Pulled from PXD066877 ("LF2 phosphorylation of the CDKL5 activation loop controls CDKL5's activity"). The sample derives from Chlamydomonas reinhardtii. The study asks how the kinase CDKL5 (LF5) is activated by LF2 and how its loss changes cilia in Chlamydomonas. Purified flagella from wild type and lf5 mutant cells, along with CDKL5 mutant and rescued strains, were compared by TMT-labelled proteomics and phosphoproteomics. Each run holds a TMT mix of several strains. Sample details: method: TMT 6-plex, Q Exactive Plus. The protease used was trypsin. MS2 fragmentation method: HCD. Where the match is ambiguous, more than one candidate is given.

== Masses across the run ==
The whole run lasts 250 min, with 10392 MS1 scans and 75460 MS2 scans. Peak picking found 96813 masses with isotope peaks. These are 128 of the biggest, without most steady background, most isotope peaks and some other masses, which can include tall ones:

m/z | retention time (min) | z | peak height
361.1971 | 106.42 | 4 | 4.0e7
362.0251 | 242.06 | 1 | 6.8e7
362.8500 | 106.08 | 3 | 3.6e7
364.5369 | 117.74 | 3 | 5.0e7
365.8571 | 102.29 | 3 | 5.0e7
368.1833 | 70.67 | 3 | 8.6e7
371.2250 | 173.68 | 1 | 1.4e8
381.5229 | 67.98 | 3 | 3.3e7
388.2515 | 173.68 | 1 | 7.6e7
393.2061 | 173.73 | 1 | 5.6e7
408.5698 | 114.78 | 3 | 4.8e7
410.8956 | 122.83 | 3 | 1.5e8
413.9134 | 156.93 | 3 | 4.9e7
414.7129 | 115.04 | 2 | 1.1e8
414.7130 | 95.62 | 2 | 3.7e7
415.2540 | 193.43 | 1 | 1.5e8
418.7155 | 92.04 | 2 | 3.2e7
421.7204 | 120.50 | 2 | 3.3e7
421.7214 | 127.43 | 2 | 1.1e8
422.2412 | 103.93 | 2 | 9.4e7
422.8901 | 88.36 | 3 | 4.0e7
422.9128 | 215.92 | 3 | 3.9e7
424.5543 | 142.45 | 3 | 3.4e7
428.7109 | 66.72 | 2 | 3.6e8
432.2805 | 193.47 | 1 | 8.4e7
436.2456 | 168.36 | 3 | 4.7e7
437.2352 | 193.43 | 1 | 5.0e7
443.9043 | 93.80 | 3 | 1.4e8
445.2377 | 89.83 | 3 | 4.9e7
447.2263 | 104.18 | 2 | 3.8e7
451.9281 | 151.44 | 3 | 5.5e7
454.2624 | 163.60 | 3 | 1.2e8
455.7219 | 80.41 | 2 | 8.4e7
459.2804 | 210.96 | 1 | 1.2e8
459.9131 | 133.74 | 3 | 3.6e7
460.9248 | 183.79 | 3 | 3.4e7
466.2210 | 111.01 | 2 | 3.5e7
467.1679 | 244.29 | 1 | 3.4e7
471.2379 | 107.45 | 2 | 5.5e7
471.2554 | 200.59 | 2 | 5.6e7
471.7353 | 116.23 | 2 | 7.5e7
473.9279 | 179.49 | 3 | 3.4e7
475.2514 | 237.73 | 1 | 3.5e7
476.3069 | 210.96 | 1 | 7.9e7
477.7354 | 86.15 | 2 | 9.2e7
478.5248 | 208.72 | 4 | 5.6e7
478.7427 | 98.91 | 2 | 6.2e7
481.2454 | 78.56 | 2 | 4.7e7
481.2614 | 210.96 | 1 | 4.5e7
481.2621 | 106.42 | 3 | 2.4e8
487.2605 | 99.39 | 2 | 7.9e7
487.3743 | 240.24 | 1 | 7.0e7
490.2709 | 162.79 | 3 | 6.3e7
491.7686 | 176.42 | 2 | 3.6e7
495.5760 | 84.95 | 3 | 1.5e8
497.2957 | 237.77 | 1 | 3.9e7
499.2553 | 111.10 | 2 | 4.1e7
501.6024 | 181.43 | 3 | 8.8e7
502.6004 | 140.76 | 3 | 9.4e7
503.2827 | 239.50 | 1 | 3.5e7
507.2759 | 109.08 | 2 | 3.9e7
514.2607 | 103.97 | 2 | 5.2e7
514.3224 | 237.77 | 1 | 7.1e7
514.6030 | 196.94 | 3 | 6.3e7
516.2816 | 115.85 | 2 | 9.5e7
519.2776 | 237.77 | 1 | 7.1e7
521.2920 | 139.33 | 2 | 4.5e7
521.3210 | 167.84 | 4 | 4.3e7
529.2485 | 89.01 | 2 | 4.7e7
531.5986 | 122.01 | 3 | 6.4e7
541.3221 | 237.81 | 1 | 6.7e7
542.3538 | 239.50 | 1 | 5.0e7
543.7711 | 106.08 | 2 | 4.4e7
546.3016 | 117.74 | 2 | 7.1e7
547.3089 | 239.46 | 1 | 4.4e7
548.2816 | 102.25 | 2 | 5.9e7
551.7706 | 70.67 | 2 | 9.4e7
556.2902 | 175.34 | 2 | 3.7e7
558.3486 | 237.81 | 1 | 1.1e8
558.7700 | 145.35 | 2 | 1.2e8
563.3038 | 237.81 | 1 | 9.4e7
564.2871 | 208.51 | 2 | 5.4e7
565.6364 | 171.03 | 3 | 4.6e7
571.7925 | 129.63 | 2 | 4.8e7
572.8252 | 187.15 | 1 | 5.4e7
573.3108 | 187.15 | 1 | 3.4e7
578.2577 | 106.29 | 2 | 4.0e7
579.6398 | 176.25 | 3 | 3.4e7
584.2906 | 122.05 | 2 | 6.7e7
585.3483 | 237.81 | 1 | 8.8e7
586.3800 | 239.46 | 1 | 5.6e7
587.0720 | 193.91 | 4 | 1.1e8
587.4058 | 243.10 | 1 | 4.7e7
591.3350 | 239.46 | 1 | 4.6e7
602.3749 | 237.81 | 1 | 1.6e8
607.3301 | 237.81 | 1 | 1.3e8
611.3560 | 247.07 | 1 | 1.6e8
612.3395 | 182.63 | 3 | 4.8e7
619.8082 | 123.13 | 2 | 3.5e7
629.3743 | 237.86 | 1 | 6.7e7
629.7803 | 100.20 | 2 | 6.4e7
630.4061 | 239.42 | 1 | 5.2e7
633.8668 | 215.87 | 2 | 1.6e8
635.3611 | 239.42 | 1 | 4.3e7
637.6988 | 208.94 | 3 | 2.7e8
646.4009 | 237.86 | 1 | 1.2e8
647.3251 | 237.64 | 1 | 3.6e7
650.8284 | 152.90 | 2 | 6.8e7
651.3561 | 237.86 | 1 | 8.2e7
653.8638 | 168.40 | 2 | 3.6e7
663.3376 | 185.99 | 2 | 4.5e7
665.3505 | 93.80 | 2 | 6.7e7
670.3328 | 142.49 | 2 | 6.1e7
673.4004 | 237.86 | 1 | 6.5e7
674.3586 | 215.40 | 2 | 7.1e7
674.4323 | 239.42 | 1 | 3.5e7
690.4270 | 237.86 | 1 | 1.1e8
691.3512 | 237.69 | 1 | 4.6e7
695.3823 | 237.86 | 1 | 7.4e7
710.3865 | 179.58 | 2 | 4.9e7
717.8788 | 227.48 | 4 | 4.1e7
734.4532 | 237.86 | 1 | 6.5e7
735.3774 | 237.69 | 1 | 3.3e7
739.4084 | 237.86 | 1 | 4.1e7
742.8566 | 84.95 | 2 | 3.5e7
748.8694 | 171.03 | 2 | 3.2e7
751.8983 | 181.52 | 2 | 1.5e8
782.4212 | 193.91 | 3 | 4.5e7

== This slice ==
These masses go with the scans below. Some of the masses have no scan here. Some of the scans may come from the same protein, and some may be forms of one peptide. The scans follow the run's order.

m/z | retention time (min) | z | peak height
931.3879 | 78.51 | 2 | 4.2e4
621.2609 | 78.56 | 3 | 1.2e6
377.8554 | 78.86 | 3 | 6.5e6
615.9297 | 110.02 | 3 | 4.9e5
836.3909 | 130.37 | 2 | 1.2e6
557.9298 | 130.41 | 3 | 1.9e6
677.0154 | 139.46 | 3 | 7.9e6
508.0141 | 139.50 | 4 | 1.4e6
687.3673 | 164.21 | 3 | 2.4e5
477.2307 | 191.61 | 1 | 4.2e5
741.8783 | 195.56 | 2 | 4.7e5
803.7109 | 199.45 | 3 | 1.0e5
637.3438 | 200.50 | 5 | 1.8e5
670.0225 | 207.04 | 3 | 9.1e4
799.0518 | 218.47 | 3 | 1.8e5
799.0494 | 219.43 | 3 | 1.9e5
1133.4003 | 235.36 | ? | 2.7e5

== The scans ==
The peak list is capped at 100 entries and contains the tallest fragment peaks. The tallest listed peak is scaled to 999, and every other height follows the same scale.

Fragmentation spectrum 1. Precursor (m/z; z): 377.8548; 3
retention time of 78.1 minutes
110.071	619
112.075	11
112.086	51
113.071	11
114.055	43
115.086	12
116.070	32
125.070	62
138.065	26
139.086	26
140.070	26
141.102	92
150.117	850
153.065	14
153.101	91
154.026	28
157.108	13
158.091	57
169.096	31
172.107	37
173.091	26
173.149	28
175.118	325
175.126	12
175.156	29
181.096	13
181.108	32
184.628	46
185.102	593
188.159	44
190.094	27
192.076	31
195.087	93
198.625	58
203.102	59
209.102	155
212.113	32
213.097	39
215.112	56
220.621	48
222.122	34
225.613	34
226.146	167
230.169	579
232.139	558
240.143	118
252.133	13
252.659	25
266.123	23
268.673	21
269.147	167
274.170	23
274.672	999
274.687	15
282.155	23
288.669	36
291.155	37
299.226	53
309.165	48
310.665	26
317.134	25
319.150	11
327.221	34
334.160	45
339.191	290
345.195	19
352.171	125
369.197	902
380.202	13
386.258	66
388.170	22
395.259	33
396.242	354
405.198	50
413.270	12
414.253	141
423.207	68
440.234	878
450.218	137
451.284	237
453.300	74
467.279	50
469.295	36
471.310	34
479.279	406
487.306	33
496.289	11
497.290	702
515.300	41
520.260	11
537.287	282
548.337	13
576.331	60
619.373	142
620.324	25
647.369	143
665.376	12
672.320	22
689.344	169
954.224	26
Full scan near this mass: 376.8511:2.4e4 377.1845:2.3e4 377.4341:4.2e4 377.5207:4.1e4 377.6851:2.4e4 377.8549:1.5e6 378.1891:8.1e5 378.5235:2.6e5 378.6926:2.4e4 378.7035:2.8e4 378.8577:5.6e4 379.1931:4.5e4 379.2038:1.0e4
Rank 1: unassigned

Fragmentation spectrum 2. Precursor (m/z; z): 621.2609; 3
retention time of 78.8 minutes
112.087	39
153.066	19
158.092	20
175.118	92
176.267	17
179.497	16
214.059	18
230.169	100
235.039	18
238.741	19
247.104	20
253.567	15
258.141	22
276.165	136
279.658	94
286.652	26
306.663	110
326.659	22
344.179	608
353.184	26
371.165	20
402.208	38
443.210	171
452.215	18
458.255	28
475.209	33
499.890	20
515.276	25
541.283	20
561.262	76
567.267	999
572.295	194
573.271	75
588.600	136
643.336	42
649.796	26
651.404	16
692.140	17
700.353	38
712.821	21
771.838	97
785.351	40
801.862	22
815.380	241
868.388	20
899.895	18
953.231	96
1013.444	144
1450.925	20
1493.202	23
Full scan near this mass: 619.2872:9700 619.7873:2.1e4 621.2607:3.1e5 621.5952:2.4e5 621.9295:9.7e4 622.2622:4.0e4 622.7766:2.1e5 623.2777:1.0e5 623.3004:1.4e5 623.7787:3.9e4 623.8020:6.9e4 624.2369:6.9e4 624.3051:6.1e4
Rank 1: (tmt)-GGGGGGAGDM(ox)DERGS(ph)TR (prob. 95%) / (tmt)-GGGGGGAGDM(ox)DERGST(ph)R (prob. 5%)
Source protein: Uncharacterized protein (CHLRE_01g032150v5, A0A2K3E6T1)
Assignments for the leading candidate: y1 (175.118), y2 (276.165), b4 (458.255), b5 (515.276), b6 (572.295), b7 (643.336), b8 (700.353), b9 (815.380), y1-NH3 (158.092), y4-H3PO4 (402.208), y5-H3PO4^2 (279.658), y6-H3PO4^2 (344.179), y8-H3PO4^2 (475.209), b11-CH4SO (1013.444), prec-H3PO4^3 (588.600), imm(R-NH3) (112.087), tag ion (230.169)

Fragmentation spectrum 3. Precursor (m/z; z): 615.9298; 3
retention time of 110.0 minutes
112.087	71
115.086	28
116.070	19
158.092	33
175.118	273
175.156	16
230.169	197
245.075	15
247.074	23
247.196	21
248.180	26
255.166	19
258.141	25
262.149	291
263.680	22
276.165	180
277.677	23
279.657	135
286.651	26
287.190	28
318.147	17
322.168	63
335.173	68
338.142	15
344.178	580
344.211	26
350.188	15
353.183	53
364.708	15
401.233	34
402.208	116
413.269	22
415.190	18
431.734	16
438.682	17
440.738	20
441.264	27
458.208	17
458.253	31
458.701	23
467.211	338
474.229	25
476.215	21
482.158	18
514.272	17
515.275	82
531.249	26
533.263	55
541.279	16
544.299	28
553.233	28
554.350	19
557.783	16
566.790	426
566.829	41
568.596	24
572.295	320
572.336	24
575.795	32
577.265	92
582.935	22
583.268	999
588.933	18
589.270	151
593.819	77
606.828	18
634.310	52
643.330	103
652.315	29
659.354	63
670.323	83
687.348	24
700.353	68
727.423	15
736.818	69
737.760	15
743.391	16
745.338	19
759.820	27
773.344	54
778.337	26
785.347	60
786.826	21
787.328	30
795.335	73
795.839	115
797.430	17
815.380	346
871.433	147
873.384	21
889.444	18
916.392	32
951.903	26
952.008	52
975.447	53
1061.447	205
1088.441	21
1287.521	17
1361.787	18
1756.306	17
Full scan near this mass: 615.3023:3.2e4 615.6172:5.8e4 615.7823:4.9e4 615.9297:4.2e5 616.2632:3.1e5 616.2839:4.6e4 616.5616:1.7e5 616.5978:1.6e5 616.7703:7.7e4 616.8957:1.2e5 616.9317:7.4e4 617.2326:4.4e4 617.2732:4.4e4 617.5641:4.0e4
Relative to scan 2, the neutral mass is about 15.99 Da lighter. Shared peaks include scan 2's b4, b5, b6, b7, b8, b9, y1 and y2.
Rank 1: (tmt)-GGGGGGAGDMDERGS(ph)TR (prob. 98%)
Source protein: Uncharacterized protein (CHLRE_01g032150v5, A0A2K3E6T1)
Assignments: y1 (175.118), y2 (276.165), b1 (287.190), b2 (344.211), b3 (401.233), b4 (458.253), b5 (515.275), b6 (572.295), b7 (643.330), b8 (700.353), b9 (815.380), b11 (1061.447), y1-NH3 (158.092), y4-H3PO4 (402.208), y5-H3PO4^2 (279.657), y6-H3PO4 (687.348), y6-H3PO4^2 (344.178), y8-H3PO4^2 (467.211), y10-H3PO4^2 (553.233), b15-H3PO4^2 (736.818), a6 (544.299), prec-H3PO4^3 (583.268), int(DE) (245.075), int(DM) (247.074), imm(R-NH3) (112.087), tag ion (230.169)

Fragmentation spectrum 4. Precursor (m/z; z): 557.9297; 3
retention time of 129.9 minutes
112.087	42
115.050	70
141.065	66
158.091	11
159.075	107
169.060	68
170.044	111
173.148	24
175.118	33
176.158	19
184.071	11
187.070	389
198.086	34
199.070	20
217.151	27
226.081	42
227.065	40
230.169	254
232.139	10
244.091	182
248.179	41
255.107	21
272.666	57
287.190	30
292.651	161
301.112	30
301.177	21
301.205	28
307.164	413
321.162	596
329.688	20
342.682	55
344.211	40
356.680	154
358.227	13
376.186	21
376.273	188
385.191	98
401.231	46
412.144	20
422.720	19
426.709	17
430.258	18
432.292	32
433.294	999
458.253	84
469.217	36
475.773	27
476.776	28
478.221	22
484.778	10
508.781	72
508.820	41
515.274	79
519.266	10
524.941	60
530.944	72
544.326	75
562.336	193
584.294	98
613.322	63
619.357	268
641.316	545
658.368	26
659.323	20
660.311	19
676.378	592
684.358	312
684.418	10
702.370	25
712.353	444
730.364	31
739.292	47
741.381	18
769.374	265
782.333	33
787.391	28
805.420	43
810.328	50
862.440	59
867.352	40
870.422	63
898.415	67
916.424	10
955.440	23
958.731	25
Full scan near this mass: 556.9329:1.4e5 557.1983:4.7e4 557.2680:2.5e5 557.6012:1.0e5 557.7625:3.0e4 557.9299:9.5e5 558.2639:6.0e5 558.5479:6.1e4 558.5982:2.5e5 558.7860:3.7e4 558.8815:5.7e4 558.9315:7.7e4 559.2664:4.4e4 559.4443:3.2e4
Rank 1: (tmt)-GGGGGS(ph)GAGEGGEGK(tmt) (prob. 99%)
Source protein: Uncharacterized protein (CHLRE_01g032150v5, A0A2K3E6T1)
Assignments: y1 (376.273), y2 (433.294), y2^2 (217.151), y3 (562.336), y4 (619.357), y5 (676.378), y6 (805.420), y7 (862.440), b1 (287.190), b2 (344.211), b3 (401.231), b4 (458.253), b5 (515.274), b7 (739.292), b8 (810.328), b9 (867.352), y3-H2O (544.326), y3-H2O^2 (272.666), y4-H2O^2 (301.177), y5-H2O (658.368), y5-H2O^2 (329.688), y7-H2O^2 (422.720), b6-H3PO4 (584.294), b7-H3PO4 (641.316), b8-H3PO4 (712.353), b9-H3PO4 (769.374), b10-H3PO4 (898.415), b11-H3PO4 (955.440), a4 (430.258), a8 (782.333), int(GG) (115.050), int(GE-CO) (159.075), int(GE-H2O) (169.060), int(GE) (187.070), int(GEG-H2O) (226.081), int(GEG) (244.091), int(GEGG) (301.112), tag ion (230.169)

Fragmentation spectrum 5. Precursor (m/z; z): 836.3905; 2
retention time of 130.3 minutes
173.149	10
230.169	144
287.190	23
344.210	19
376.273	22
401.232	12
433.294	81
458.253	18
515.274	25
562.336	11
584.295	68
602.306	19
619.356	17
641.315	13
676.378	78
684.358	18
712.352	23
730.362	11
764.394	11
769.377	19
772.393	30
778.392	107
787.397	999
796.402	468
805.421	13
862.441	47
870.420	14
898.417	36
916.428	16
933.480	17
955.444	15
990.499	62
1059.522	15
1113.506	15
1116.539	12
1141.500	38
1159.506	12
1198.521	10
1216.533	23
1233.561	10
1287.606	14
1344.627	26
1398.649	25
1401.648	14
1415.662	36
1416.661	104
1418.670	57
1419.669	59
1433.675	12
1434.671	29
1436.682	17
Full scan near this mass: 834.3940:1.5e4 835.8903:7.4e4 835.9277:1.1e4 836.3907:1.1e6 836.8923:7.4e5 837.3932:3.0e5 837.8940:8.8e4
Same neutral mass as scan 4, at another charge and at about the same time. Shared peaks include scan 4's b5, y1, y2, y3, y4, y5, y6 and y7.
Rank 1: (tmt)-GGGGGS(ph)GAGEGGEGK(tmt) (prob. 99%)
Source protein: Uncharacterized protein (CHLRE_01g032150v5, A0A2K3E6T1)
Assignments: y1 (376.273), y2 (433.294), y3 (562.336), y4 (619.356), y5 (676.378), y6 (805.421), y7 (862.441), y8 (933.480), y9 (990.499), b1 (287.190), b2 (344.210), b3 (401.232), b4 (458.253), b5 (515.274), y10-H3PO4 (1059.522), y11-H3PO4 (1116.539), y14-H3PO4 (1287.606), b6-H3PO4 (584.295), b7-H3PO4 (641.315), b8-H3PO4 (712.352), b9-H3PO4 (769.377), b10-H3PO4 (898.417), b11-H3PO4 (955.444), b13-H3PO4 (1141.500), b14-H3PO4 (1198.521), prec-H3PO4^2 (787.397), tag ion (230.169)

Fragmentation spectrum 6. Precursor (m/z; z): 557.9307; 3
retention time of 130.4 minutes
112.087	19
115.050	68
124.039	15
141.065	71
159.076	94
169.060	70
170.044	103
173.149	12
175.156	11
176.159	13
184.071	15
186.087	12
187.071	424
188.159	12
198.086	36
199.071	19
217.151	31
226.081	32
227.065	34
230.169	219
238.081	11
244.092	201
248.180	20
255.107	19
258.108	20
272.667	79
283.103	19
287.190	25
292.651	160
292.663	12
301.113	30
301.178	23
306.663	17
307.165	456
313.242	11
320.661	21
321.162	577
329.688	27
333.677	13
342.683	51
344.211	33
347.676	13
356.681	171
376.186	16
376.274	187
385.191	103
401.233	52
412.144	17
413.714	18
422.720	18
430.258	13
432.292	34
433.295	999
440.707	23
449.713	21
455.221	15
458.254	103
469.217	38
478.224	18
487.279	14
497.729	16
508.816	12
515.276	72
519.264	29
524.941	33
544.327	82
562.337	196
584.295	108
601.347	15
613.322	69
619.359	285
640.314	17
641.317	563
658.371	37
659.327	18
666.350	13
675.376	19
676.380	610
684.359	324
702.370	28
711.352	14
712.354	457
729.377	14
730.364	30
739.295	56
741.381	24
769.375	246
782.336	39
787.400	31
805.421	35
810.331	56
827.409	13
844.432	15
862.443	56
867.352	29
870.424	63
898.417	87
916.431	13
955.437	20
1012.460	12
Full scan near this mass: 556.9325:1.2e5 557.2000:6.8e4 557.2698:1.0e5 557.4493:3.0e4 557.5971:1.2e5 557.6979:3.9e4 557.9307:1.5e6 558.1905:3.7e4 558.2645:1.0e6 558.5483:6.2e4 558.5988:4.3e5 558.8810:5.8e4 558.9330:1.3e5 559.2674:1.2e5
Same precursor as scan 4. Recurring here: scan 4's y1, y2, y2^2, y3, y4, y5, y6 and y7.
Rank 1: (tmt)-GGGGGS(ph)GAGEGGEGK(tmt) (prob. 99%)
Source protein: Uncharacterized protein (CHLRE_01g032150v5, A0A2K3E6T1)
Assignments: y1 (376.274), y2 (433.295), y2^2 (217.151), y3 (562.337), y4 (619.359), y5 (676.380), y6 (805.421), y7 (862.443), b1 (287.190), b2 (344.211), b3 (401.233), b4 (458.254), b5 (515.276), b7 (739.295), b8 (810.331), b9 (867.352), y3-H2O (544.327), y3-H2O^2 (272.667), y4-H2O (601.347), y4-H2O^2 (301.178), y5-H2O (658.371), y5-H2O^2 (329.688), y7-H2O (844.432), y7-H2O^2 (422.720), b6-H3PO4 (584.295), b7-H3PO4 (641.317), b8-H3PO4 (712.354), b9-H3PO4 (769.375), b10-H3PO4 (898.417), b11-H3PO4 (955.437), b12-H3PO4 (1012.460), a4 (430.258), a5 (487.279), a8 (782.336), int(GG) (115.050), int(GE-CO) (159.076), int(GE-H2O) (169.060), int(GAG) (186.087), int(GE) (187.071), int(GEG-H2O) (226.081), int(GEG) (244.092), int(AGE) (258.108), int(GEGG) (301.113), tag ion (230.169)

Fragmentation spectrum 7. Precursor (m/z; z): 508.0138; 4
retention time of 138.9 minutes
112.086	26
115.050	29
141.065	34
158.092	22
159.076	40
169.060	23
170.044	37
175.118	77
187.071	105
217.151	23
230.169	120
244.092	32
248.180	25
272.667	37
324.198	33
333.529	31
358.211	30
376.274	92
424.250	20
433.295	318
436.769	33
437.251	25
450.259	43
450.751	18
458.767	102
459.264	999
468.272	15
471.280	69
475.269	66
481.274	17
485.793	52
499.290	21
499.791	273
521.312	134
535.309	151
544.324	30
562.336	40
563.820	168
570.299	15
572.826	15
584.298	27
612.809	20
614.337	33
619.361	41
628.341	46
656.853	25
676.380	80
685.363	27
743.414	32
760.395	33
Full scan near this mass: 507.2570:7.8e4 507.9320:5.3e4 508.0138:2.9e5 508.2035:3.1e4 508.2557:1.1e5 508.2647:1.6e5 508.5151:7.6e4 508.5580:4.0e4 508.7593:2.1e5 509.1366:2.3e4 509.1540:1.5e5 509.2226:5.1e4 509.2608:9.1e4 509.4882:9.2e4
Against scan 6, this peptide measures about 357.26 Da heavier. Recurring here: scan 6's y1, y2, y2^2, y3, y4 and y5.
Rank 1: (tmt)-K(tmt)GGGGGS(ph)GAGEGGEGK(tmt) (prob. 99%)
Source protein: Uncharacterized protein (CHLRE_01g032150v5, A0A2K3E6T1)
Assignments: y1 (376.274), y2 (433.295), y2^2 (217.151), y3 (562.336), y4 (619.361), y5 (676.380), b6^2 (436.769), b9^2 (584.298), b10^2 (612.809), y3-H2O (544.324), y3-H2O^2 (272.667), b7-H3PO4^2 (471.280), b8-H3PO4^2 (499.791), b9-H3PO4^2 (535.309), b10-H3PO4^2 (563.820), b11-H3PO4^2 (628.341), b12-H3PO4^2 (656.853), b13-H3PO4^2 (685.363), int(GEG) (244.092), tag ion (230.169)

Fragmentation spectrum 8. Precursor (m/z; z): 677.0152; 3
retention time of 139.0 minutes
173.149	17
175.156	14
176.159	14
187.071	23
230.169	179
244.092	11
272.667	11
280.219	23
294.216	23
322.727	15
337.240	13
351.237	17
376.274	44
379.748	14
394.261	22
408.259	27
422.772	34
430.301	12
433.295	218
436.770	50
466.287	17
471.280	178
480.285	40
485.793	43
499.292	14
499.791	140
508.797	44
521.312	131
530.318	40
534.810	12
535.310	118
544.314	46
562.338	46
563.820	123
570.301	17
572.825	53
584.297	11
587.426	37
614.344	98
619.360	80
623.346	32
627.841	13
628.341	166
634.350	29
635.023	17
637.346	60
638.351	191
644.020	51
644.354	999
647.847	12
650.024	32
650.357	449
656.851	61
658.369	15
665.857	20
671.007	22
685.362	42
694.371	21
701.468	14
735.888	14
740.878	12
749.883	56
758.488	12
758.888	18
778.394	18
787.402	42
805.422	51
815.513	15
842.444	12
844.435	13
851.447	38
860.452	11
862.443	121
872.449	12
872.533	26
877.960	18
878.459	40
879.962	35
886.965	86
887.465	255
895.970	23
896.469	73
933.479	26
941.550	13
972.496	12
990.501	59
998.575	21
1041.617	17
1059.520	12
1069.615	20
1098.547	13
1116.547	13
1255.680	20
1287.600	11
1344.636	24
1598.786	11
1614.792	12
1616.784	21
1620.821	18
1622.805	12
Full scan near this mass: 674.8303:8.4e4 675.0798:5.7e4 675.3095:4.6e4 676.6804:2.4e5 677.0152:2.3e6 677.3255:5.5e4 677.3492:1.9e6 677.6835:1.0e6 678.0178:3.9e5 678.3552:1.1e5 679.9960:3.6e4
Same neutral mass as scan 7, at another charge and at about the same time. Shared peaks include that scan's b6^2, b9^2, y1, y2, y3 and y4.
Rank 1: (tmt)-K(tmt)GGGGGS(ph)GAGEGGEGK(tmt) (prob. 99%)
Source protein: Uncharacterized protein (CHLRE_01g032150v5, A0A2K3E6T1)
Assignments: y1 (376.274), y2 (433.295), y3 (562.338), y4 (619.360), y6 (805.422), y7 (862.443), y8 (933.479), y9 (990.501), b1 (587.426), b1^2 (294.216), b2^2 (322.727), b3 (701.468), b3^2 (351.237), b4 (758.488), b4^2 (379.748), b5 (815.513), b5^2 (408.259), b6 (872.533), b6^2 (436.770), b9^2 (584.297), y3-H2O^2 (272.667), y5-H2O (658.369), y7-H2O (844.435), y9-H2O (972.496), y10-H3PO4 (1059.520), y11-H3PO4 (1116.547), y14-H3PO4 (1287.600), y15-H3PO4 (1344.636), b7-H3PO4 (941.550), b7-H3PO4^2 (471.280), b8-H3PO4 (998.575), b8-H3PO4^2 (499.791), b9-H3PO4 (1069.615), b9-H3PO4^2 (535.310), b10-H3PO4^2 (563.820), b11-H3PO4 (1255.680), b11-H3PO4^2 (628.341), b12-H3PO4^2 (656.851), b13-H3PO4^2 (685.362), b14-H3PO4^2 (749.883), b15-H3PO4^2 (778.394), prec-H3PO4^3 (644.354), prec-H2O^3 (671.007), int(GE) (187.071), int(GEG) (244.092), tag ion (230.169)

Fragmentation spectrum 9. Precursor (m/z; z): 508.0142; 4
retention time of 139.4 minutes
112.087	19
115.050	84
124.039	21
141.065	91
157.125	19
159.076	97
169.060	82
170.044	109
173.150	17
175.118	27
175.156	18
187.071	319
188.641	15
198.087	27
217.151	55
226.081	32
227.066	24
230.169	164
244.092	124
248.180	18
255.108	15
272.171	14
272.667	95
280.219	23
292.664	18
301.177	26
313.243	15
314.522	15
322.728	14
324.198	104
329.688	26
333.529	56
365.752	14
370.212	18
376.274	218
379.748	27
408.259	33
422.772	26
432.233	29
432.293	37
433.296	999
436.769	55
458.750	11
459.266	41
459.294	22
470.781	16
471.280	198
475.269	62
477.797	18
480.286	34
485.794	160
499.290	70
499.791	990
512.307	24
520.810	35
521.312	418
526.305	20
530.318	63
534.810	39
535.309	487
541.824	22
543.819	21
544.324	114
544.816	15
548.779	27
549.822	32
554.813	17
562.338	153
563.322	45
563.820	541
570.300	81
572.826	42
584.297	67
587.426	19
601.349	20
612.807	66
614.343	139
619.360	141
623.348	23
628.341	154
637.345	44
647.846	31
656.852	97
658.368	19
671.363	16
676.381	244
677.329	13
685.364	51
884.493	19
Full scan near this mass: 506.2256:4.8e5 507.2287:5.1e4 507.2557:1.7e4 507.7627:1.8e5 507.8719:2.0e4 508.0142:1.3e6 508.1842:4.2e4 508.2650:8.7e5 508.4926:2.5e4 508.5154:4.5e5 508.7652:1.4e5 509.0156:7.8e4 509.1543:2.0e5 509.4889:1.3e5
The same precursor as scan 7. Recurring here: scan 7's b9^2, b10^2, y1, y2, y2^2, y3, y4 and y5.
Rank 1: (tmt)-K(tmt)GGGGGS(ph)GAGEGGEGK(tmt) (prob. 99%)
Source protein: Uncharacterized protein (CHLRE_01g032150v5, A0A2K3E6T1)
Assignments: y1 (376.274), y1^2 (188.641), y2 (433.296), y2^2 (217.151), y3 (562.338), y4 (619.360), y5 (676.381), b1 (587.426), b2^2 (322.728), b4^2 (379.748), b5^2 (408.259), b6^2 (436.769), b8^2 (548.779), b9^2 (584.297), b10^2 (612.807), b11^2 (677.329), y3-H2O (544.324), y3-H2O^2 (272.667), y4-H2O (601.349), y4-H2O^2 (301.177), y5-H2O (658.368), y5-H2O^2 (329.688), b7-H3PO4^2 (471.280), b8-H3PO4^2 (499.791), b9-H3PO4^2 (535.309), b10-H3PO4^2 (563.820), b11-H3PO4^2 (628.341), b12-H3PO4^2 (656.852), b13-H3PO4^2 (685.364), int(GG) (115.050), int(GE-CO) (159.076), int(GE-H2O) (169.060), int(GE) (187.071), int(GEG-H2O) (226.081), int(GEG) (244.092), tag ion (230.169)

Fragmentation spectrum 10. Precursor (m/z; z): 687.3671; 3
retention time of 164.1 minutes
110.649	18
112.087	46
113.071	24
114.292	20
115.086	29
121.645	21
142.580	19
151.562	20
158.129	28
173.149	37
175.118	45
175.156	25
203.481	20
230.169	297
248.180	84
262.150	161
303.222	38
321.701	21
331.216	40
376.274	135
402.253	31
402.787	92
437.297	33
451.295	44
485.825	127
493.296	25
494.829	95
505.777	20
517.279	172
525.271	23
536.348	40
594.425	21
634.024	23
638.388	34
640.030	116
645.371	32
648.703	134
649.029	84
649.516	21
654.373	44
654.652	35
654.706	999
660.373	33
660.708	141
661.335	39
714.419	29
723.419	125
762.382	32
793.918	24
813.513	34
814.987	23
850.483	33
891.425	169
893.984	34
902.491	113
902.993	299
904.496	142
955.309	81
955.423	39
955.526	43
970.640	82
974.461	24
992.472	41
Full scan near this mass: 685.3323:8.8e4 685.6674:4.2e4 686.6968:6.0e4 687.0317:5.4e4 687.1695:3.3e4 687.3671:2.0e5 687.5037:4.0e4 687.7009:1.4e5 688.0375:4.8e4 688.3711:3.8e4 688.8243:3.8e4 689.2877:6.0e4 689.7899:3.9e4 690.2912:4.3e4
Rank 1: (tmt)-TADGSTETPS(ph)AK(tmt)K(tmt) (prob. 95%)
Source protein: E1 ubiquitin-activating enzyme (CHLRE_09g386400v5, A8J1C1)
Assignments: y1 (376.274), y3^2 (402.787), b1 (331.216), b2 (402.253), b3 (517.279), b5 (661.335), b6 (762.382), b7 (891.425), b8 (992.472), y4-H3PO4^2 (437.297), y5-H3PO4 (970.640), y5-H3PO4^2 (485.825), y6-H3PO4^2 (536.348), y10-H3PO4^2 (723.419), b8-H2O (974.461), b12-H3PO4^2 (793.918), a1 (303.222), prec-H3PO4^3 (654.706), tag ion (230.169)

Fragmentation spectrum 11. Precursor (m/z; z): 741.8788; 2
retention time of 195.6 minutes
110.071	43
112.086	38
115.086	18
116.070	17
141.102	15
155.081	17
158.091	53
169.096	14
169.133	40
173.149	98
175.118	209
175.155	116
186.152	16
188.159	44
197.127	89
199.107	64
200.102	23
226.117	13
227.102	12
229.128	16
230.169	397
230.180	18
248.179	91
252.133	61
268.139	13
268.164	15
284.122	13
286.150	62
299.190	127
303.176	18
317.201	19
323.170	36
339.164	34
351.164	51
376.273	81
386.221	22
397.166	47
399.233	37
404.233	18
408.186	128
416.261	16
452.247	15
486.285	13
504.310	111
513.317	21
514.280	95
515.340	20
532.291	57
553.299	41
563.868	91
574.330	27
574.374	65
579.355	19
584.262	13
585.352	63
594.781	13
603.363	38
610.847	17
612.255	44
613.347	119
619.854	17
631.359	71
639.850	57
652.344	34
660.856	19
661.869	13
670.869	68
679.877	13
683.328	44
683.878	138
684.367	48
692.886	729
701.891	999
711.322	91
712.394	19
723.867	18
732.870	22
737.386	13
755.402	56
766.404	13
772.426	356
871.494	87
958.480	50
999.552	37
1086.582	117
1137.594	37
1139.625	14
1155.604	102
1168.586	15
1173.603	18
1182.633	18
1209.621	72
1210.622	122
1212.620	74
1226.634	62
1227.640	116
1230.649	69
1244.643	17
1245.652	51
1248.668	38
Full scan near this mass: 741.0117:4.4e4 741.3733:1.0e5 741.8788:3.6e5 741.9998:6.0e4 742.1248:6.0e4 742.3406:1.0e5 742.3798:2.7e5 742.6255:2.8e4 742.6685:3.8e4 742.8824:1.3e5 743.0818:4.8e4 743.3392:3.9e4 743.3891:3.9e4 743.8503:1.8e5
Rank 1: (tmt)-S(ph)SQVPTGTLGAR (prob. 99%)
Source protein: Uncharacterized protein (CHLRE_01g032150v5, A0A2K3E6T1)
Assignments: y1 (175.118), y3 (303.176), y4 (416.261), y6 (574.330), y8 (772.426), y9 (871.494), y10 (999.552), y11 (1086.582), b1 (397.166), b3 (612.255), b4 (711.322), y1-NH3 (158.091), y2-NH3 (229.128), y3-NH3 (286.150), y4-NH3 (399.233), y8-NH3 (755.402), b2-H3PO4 (386.221), b3-H3PO4 (514.280), b4-H3PO4 (613.347), b10-H3PO4 (1139.625), a3 (584.262), a4 (683.328), prec-H3PO4^2 (692.886), prec-H2O^2 (732.870), imm(R-NH3) (112.086), tag ion (230.169)

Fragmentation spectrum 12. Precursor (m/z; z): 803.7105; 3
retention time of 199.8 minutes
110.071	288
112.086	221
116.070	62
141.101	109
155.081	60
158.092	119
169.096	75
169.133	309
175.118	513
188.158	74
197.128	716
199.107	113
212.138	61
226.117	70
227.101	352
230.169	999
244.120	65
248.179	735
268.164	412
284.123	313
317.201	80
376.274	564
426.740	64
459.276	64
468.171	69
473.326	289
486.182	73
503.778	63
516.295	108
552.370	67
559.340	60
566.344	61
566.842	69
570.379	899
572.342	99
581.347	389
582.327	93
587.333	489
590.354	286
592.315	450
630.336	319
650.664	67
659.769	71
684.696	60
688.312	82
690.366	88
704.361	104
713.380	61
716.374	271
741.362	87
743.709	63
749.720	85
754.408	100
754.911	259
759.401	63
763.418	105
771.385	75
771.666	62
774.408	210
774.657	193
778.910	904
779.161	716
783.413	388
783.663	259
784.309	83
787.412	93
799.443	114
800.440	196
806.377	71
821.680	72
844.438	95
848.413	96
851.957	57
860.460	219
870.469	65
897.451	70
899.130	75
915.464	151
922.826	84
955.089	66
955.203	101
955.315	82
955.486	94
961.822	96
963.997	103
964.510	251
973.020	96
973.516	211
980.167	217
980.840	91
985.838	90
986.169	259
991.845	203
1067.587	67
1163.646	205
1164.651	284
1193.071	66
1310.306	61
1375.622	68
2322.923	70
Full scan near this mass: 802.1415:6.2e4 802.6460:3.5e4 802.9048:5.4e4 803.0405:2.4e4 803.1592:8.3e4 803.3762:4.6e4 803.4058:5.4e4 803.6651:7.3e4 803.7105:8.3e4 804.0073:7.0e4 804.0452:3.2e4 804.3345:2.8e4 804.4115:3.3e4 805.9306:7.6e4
Rank 1: no peptide assigned

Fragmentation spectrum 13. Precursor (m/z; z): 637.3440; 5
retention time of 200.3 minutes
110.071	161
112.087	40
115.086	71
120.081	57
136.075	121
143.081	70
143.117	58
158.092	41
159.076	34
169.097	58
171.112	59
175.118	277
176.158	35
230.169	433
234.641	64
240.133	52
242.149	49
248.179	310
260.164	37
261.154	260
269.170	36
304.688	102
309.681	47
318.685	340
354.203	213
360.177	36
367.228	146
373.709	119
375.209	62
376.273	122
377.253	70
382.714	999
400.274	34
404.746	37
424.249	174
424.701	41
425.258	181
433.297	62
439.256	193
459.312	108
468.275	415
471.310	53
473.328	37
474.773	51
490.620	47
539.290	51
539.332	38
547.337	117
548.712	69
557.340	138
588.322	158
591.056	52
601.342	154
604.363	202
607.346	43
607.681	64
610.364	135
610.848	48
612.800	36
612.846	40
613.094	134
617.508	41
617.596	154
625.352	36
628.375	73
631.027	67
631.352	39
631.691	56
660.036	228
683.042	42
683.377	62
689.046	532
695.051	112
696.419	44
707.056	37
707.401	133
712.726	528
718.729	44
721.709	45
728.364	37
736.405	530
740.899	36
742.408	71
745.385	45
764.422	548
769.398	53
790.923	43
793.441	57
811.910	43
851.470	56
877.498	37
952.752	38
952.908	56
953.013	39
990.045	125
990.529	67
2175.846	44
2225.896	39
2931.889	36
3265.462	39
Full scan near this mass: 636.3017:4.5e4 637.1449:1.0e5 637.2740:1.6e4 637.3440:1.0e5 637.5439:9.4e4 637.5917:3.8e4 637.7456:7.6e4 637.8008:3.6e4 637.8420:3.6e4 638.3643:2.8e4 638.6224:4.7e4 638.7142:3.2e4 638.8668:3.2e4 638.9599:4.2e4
Rank 1: (tmt)-HTPAAGLAASSASSSK(tmt)PPRPGS(ph)APLTAR picked at isotope +1 (prob. 80%)
Source protein: Uncharacterized protein (CHLRE_02g077401v5, A0A2K3E099), if the peptide is right
Assignments: y1 (175.118), y5 (557.340), y6 (628.375), y19^3 (721.709), y20^3 (745.385), b1 (367.228), b2 (468.275), b2^2 (234.641), b4^2 (318.685), b5 (707.401), b5^2 (354.203), b6 (764.422), b6^2 (382.714), b7 (877.498), b7^2 (439.256), b8^2 (474.773), y1-NH3 (158.092), y5-H2O (539.332), y6-H2O (610.364), y9-H3PO4 (851.470), y12-H3PO4^2 (601.342), b4-H2O^2 (309.681), b6-H2O^2 (373.709), b11-H2O^2 (588.322), int(PAA) (240.133), int(AGL) (242.149), imm(H) (110.071), imm(R-NH3) (112.087), tag ion (230.169)

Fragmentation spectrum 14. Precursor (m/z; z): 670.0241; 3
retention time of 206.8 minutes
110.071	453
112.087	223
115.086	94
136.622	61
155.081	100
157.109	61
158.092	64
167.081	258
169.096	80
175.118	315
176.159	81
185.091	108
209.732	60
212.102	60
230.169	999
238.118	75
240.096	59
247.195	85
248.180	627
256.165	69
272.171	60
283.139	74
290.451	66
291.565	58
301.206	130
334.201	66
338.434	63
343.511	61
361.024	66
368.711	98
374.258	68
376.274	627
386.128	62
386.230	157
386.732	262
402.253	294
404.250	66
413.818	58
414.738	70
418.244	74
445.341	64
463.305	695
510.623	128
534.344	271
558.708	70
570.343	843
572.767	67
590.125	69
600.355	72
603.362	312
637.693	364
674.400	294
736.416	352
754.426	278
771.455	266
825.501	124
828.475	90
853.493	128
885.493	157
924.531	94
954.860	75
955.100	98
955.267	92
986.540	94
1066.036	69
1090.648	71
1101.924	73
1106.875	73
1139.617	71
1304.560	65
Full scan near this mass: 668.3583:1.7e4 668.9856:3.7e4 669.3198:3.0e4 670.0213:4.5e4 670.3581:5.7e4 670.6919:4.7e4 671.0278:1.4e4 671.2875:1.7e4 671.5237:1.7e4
Rank 1: (tmt)-ATPAPSVATGGPAS(ph)ASK(tmt) (prob. 99%)
Source protein: Uncharacterized protein (CHLRE_02g077401v5, A0A2K3E099)
Assignments: y1 (376.274), y2 (463.305), y3 (534.344), b1 (301.206), b2 (402.253), b4 (570.343), b6 (754.426), b7 (853.493), b8 (924.531), b11 (1139.617), y4-H3PO4 (603.362), y5-H3PO4 (674.400), y6-H3PO4 (771.455), y6-H3PO4^2 (386.230), y7-H3PO4 (828.475), y7-H3PO4^2 (414.738), y8-H3PO4 (885.493), y9-H3PO4 (986.540), b6-H2O (736.416), a2 (374.258), a7 (825.501), int(GP) (155.081), int(PS-H2O) (167.081), int(PA) (169.096), int(PS) (185.091), int(GGP) (212.102), int(GGPA) (283.139), tag ion (230.169)

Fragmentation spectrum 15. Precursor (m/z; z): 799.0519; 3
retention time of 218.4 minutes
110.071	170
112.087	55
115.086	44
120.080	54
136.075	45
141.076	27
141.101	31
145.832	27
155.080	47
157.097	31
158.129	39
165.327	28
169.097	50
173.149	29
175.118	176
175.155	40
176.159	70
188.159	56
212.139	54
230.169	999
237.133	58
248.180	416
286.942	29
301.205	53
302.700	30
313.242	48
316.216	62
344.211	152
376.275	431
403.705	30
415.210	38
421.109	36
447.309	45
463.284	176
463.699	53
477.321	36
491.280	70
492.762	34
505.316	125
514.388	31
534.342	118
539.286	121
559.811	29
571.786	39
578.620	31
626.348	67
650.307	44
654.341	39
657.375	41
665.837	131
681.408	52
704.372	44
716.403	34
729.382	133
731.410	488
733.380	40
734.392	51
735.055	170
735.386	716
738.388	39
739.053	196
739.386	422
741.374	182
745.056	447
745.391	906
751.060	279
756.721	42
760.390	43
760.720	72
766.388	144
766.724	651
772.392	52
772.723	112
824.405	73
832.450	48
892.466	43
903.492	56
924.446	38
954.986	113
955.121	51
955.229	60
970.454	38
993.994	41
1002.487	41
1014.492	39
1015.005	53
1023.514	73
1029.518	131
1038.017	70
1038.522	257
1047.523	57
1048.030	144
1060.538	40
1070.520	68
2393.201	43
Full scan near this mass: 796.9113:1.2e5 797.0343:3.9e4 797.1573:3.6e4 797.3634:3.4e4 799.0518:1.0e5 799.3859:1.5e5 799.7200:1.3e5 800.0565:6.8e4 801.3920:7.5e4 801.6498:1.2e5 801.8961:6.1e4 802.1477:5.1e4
Rank 1: (tmt)-NFYSM(ox)PRPSS(ph)ATPEEK(tmt) (prob. 55%) / (tmt)-NFYSM(ox)PRPS(ph)SATPEEK(tmt) (prob. 35%) / (tmt)-NFYS(ph)M(ox)PRPSSATPEEK(tmt) (prob. 5%)
Source protein: Uncharacterized protein (CHLRE_02g077401v5, A0A2K3E099)
Assignments for the leading candidate: y1 (376.275), y2 (505.316), y4 (731.410), y5 (832.450), y6 (903.492), b1 (344.211), b2 (491.280), b3 (654.341), b4 (741.374), b5-CH4SO (824.405), a1 (316.216), a2 (463.284), a3 (626.348), prec-H3PO4^3 (766.388), imm(R-NH3) (112.087), imm(F) (120.080), imm(Y) (136.075), tag ion (230.169)

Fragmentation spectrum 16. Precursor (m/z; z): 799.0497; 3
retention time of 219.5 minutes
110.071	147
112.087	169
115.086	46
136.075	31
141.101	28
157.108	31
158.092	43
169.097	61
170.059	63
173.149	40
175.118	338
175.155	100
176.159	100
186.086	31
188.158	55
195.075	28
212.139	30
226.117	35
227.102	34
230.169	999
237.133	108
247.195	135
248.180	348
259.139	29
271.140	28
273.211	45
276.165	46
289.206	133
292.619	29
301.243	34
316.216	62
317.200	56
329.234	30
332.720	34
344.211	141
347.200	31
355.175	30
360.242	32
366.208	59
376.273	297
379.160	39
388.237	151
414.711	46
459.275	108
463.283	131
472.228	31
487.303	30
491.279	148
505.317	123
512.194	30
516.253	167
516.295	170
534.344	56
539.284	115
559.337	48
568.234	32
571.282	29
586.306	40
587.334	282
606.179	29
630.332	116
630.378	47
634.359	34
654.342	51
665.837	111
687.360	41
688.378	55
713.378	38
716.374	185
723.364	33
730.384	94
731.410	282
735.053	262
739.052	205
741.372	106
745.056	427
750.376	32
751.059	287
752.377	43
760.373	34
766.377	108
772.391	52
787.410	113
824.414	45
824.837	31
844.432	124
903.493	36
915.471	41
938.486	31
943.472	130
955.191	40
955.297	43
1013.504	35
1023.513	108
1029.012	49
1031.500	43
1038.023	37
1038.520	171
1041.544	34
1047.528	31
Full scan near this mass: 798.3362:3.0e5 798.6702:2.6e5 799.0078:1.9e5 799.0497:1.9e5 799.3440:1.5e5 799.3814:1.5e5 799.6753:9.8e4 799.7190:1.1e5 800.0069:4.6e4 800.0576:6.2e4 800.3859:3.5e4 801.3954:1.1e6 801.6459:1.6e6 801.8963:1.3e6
Rank 1: (tmt)-NFYSM(ox)PRPSS(ph)ATPEEK(tmt) (prob. 50%) / (tmt)-NFYSM(ox)PRPS(ph)SATPEEK(tmt) (prob. 30%) / (tmt)-NFYSM(ox)PRPSSAT(ph)PEEK(tmt) (prob. 20%)
Source protein: Uncharacterized protein (CHLRE_02g077401v5, A0A2K3E099)
Assignments for the leading candidate: y1 (376.273), y2 (505.317), y3 (634.359), y4 (731.410), y4^2 (366.208), y6 (903.493), b1 (344.211), b2 (491.279), b3 (654.342), b4 (741.372), b7^2 (571.282), y2-H2O (487.303), b4-H2O (723.364), b5-CH4SO (824.414), a1 (316.216), a2 (463.283), a4 (713.378), imm(R-NH3) (112.087), imm(Y) (136.075), tag ion (230.169)

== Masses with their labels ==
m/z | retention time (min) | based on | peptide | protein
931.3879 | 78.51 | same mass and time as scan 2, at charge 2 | (tmt)-GGGGGGAGDM(ox)DERGS(ph)TR (site uncertain) | Uncharacterized protein (A0A2K3E6T1)
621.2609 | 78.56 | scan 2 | (tmt)-GGGGGGAGDM(ox)DERGS(ph)TR (site uncertain) | Uncharacterized protein (A0A2K3E6T1)
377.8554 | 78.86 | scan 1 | no label | -
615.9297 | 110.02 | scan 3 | (tmt)-GGGGGGAGDMDERGS(ph)TR | Uncharacterized protein (A0A2K3E6T1)
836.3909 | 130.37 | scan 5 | (tmt)-GGGGGS(ph)GAGEGGEGK(tmt) | Uncharacterized protein (A0A2K3E6T1)
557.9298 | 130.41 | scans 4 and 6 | (tmt)-GGGGGS(ph)GAGEGGEGK(tmt) | Uncharacterized protein (A0A2K3E6T1)
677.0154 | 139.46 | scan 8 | (tmt)-K(tmt)GGGGGS(ph)GAGEGGEGK(tmt) | Uncharacterized protein (A0A2K3E6T1)
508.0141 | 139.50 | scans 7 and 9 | (tmt)-K(tmt)GGGGGS(ph)GAGEGGEGK(tmt) | Uncharacterized protein (A0A2K3E6T1)
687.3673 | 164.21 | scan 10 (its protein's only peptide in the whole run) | (tmt)-TADGSTETPS(ph)AK(tmt)K(tmt) | E1 ubiquitin-activating enzyme (A8J1C1) (rests on one peptide)
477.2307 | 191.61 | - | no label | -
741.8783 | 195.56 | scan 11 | (tmt)-S(ph)SQVPTGTLGAR | Uncharacterized protein (A0A2K3E6T1)
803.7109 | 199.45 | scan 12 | no label | -
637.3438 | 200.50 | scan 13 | (tmt)-HTPAAGLAASSASSSK(tmt)PPRPGS(ph)APLTAR picked at isotope +1 (uncertain) | Uncharacterized protein (A0A2K3E099), if the peptide is right
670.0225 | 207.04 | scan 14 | (tmt)-ATPAPSVATGGPAS(ph)ASK(tmt) | Uncharacterized protein (A0A2K3E099)
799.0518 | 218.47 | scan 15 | (tmt)-NFYSM(ox)PRPSS(ph)ATPEEK(tmt) (site uncertain) | Uncharacterized protein (A0A2K3E099)
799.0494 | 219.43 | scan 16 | (tmt)-NFYSM(ox)PRPSS(ph)ATPEEK(tmt) (site uncertain) | Uncharacterized protein (A0A2K3E099)
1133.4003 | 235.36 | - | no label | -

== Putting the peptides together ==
- Scans 2, 3, 4, 5, 6, 7, 8, 9 and 11: 4 peptides of Uncharacterized protein (CHLRE_01g032150v5, A0A2K3E6T1). These scans cover residues 713-728 and 848-876 of its 900 residues.
- Scans 14, 15 and 16: 2 peptides of Uncharacterized protein (CHLRE_02g077401v5, A0A2K3E099). These scans cover residues 424-439 and 556-572 of its 594 residues. Scan 13 may belong here too.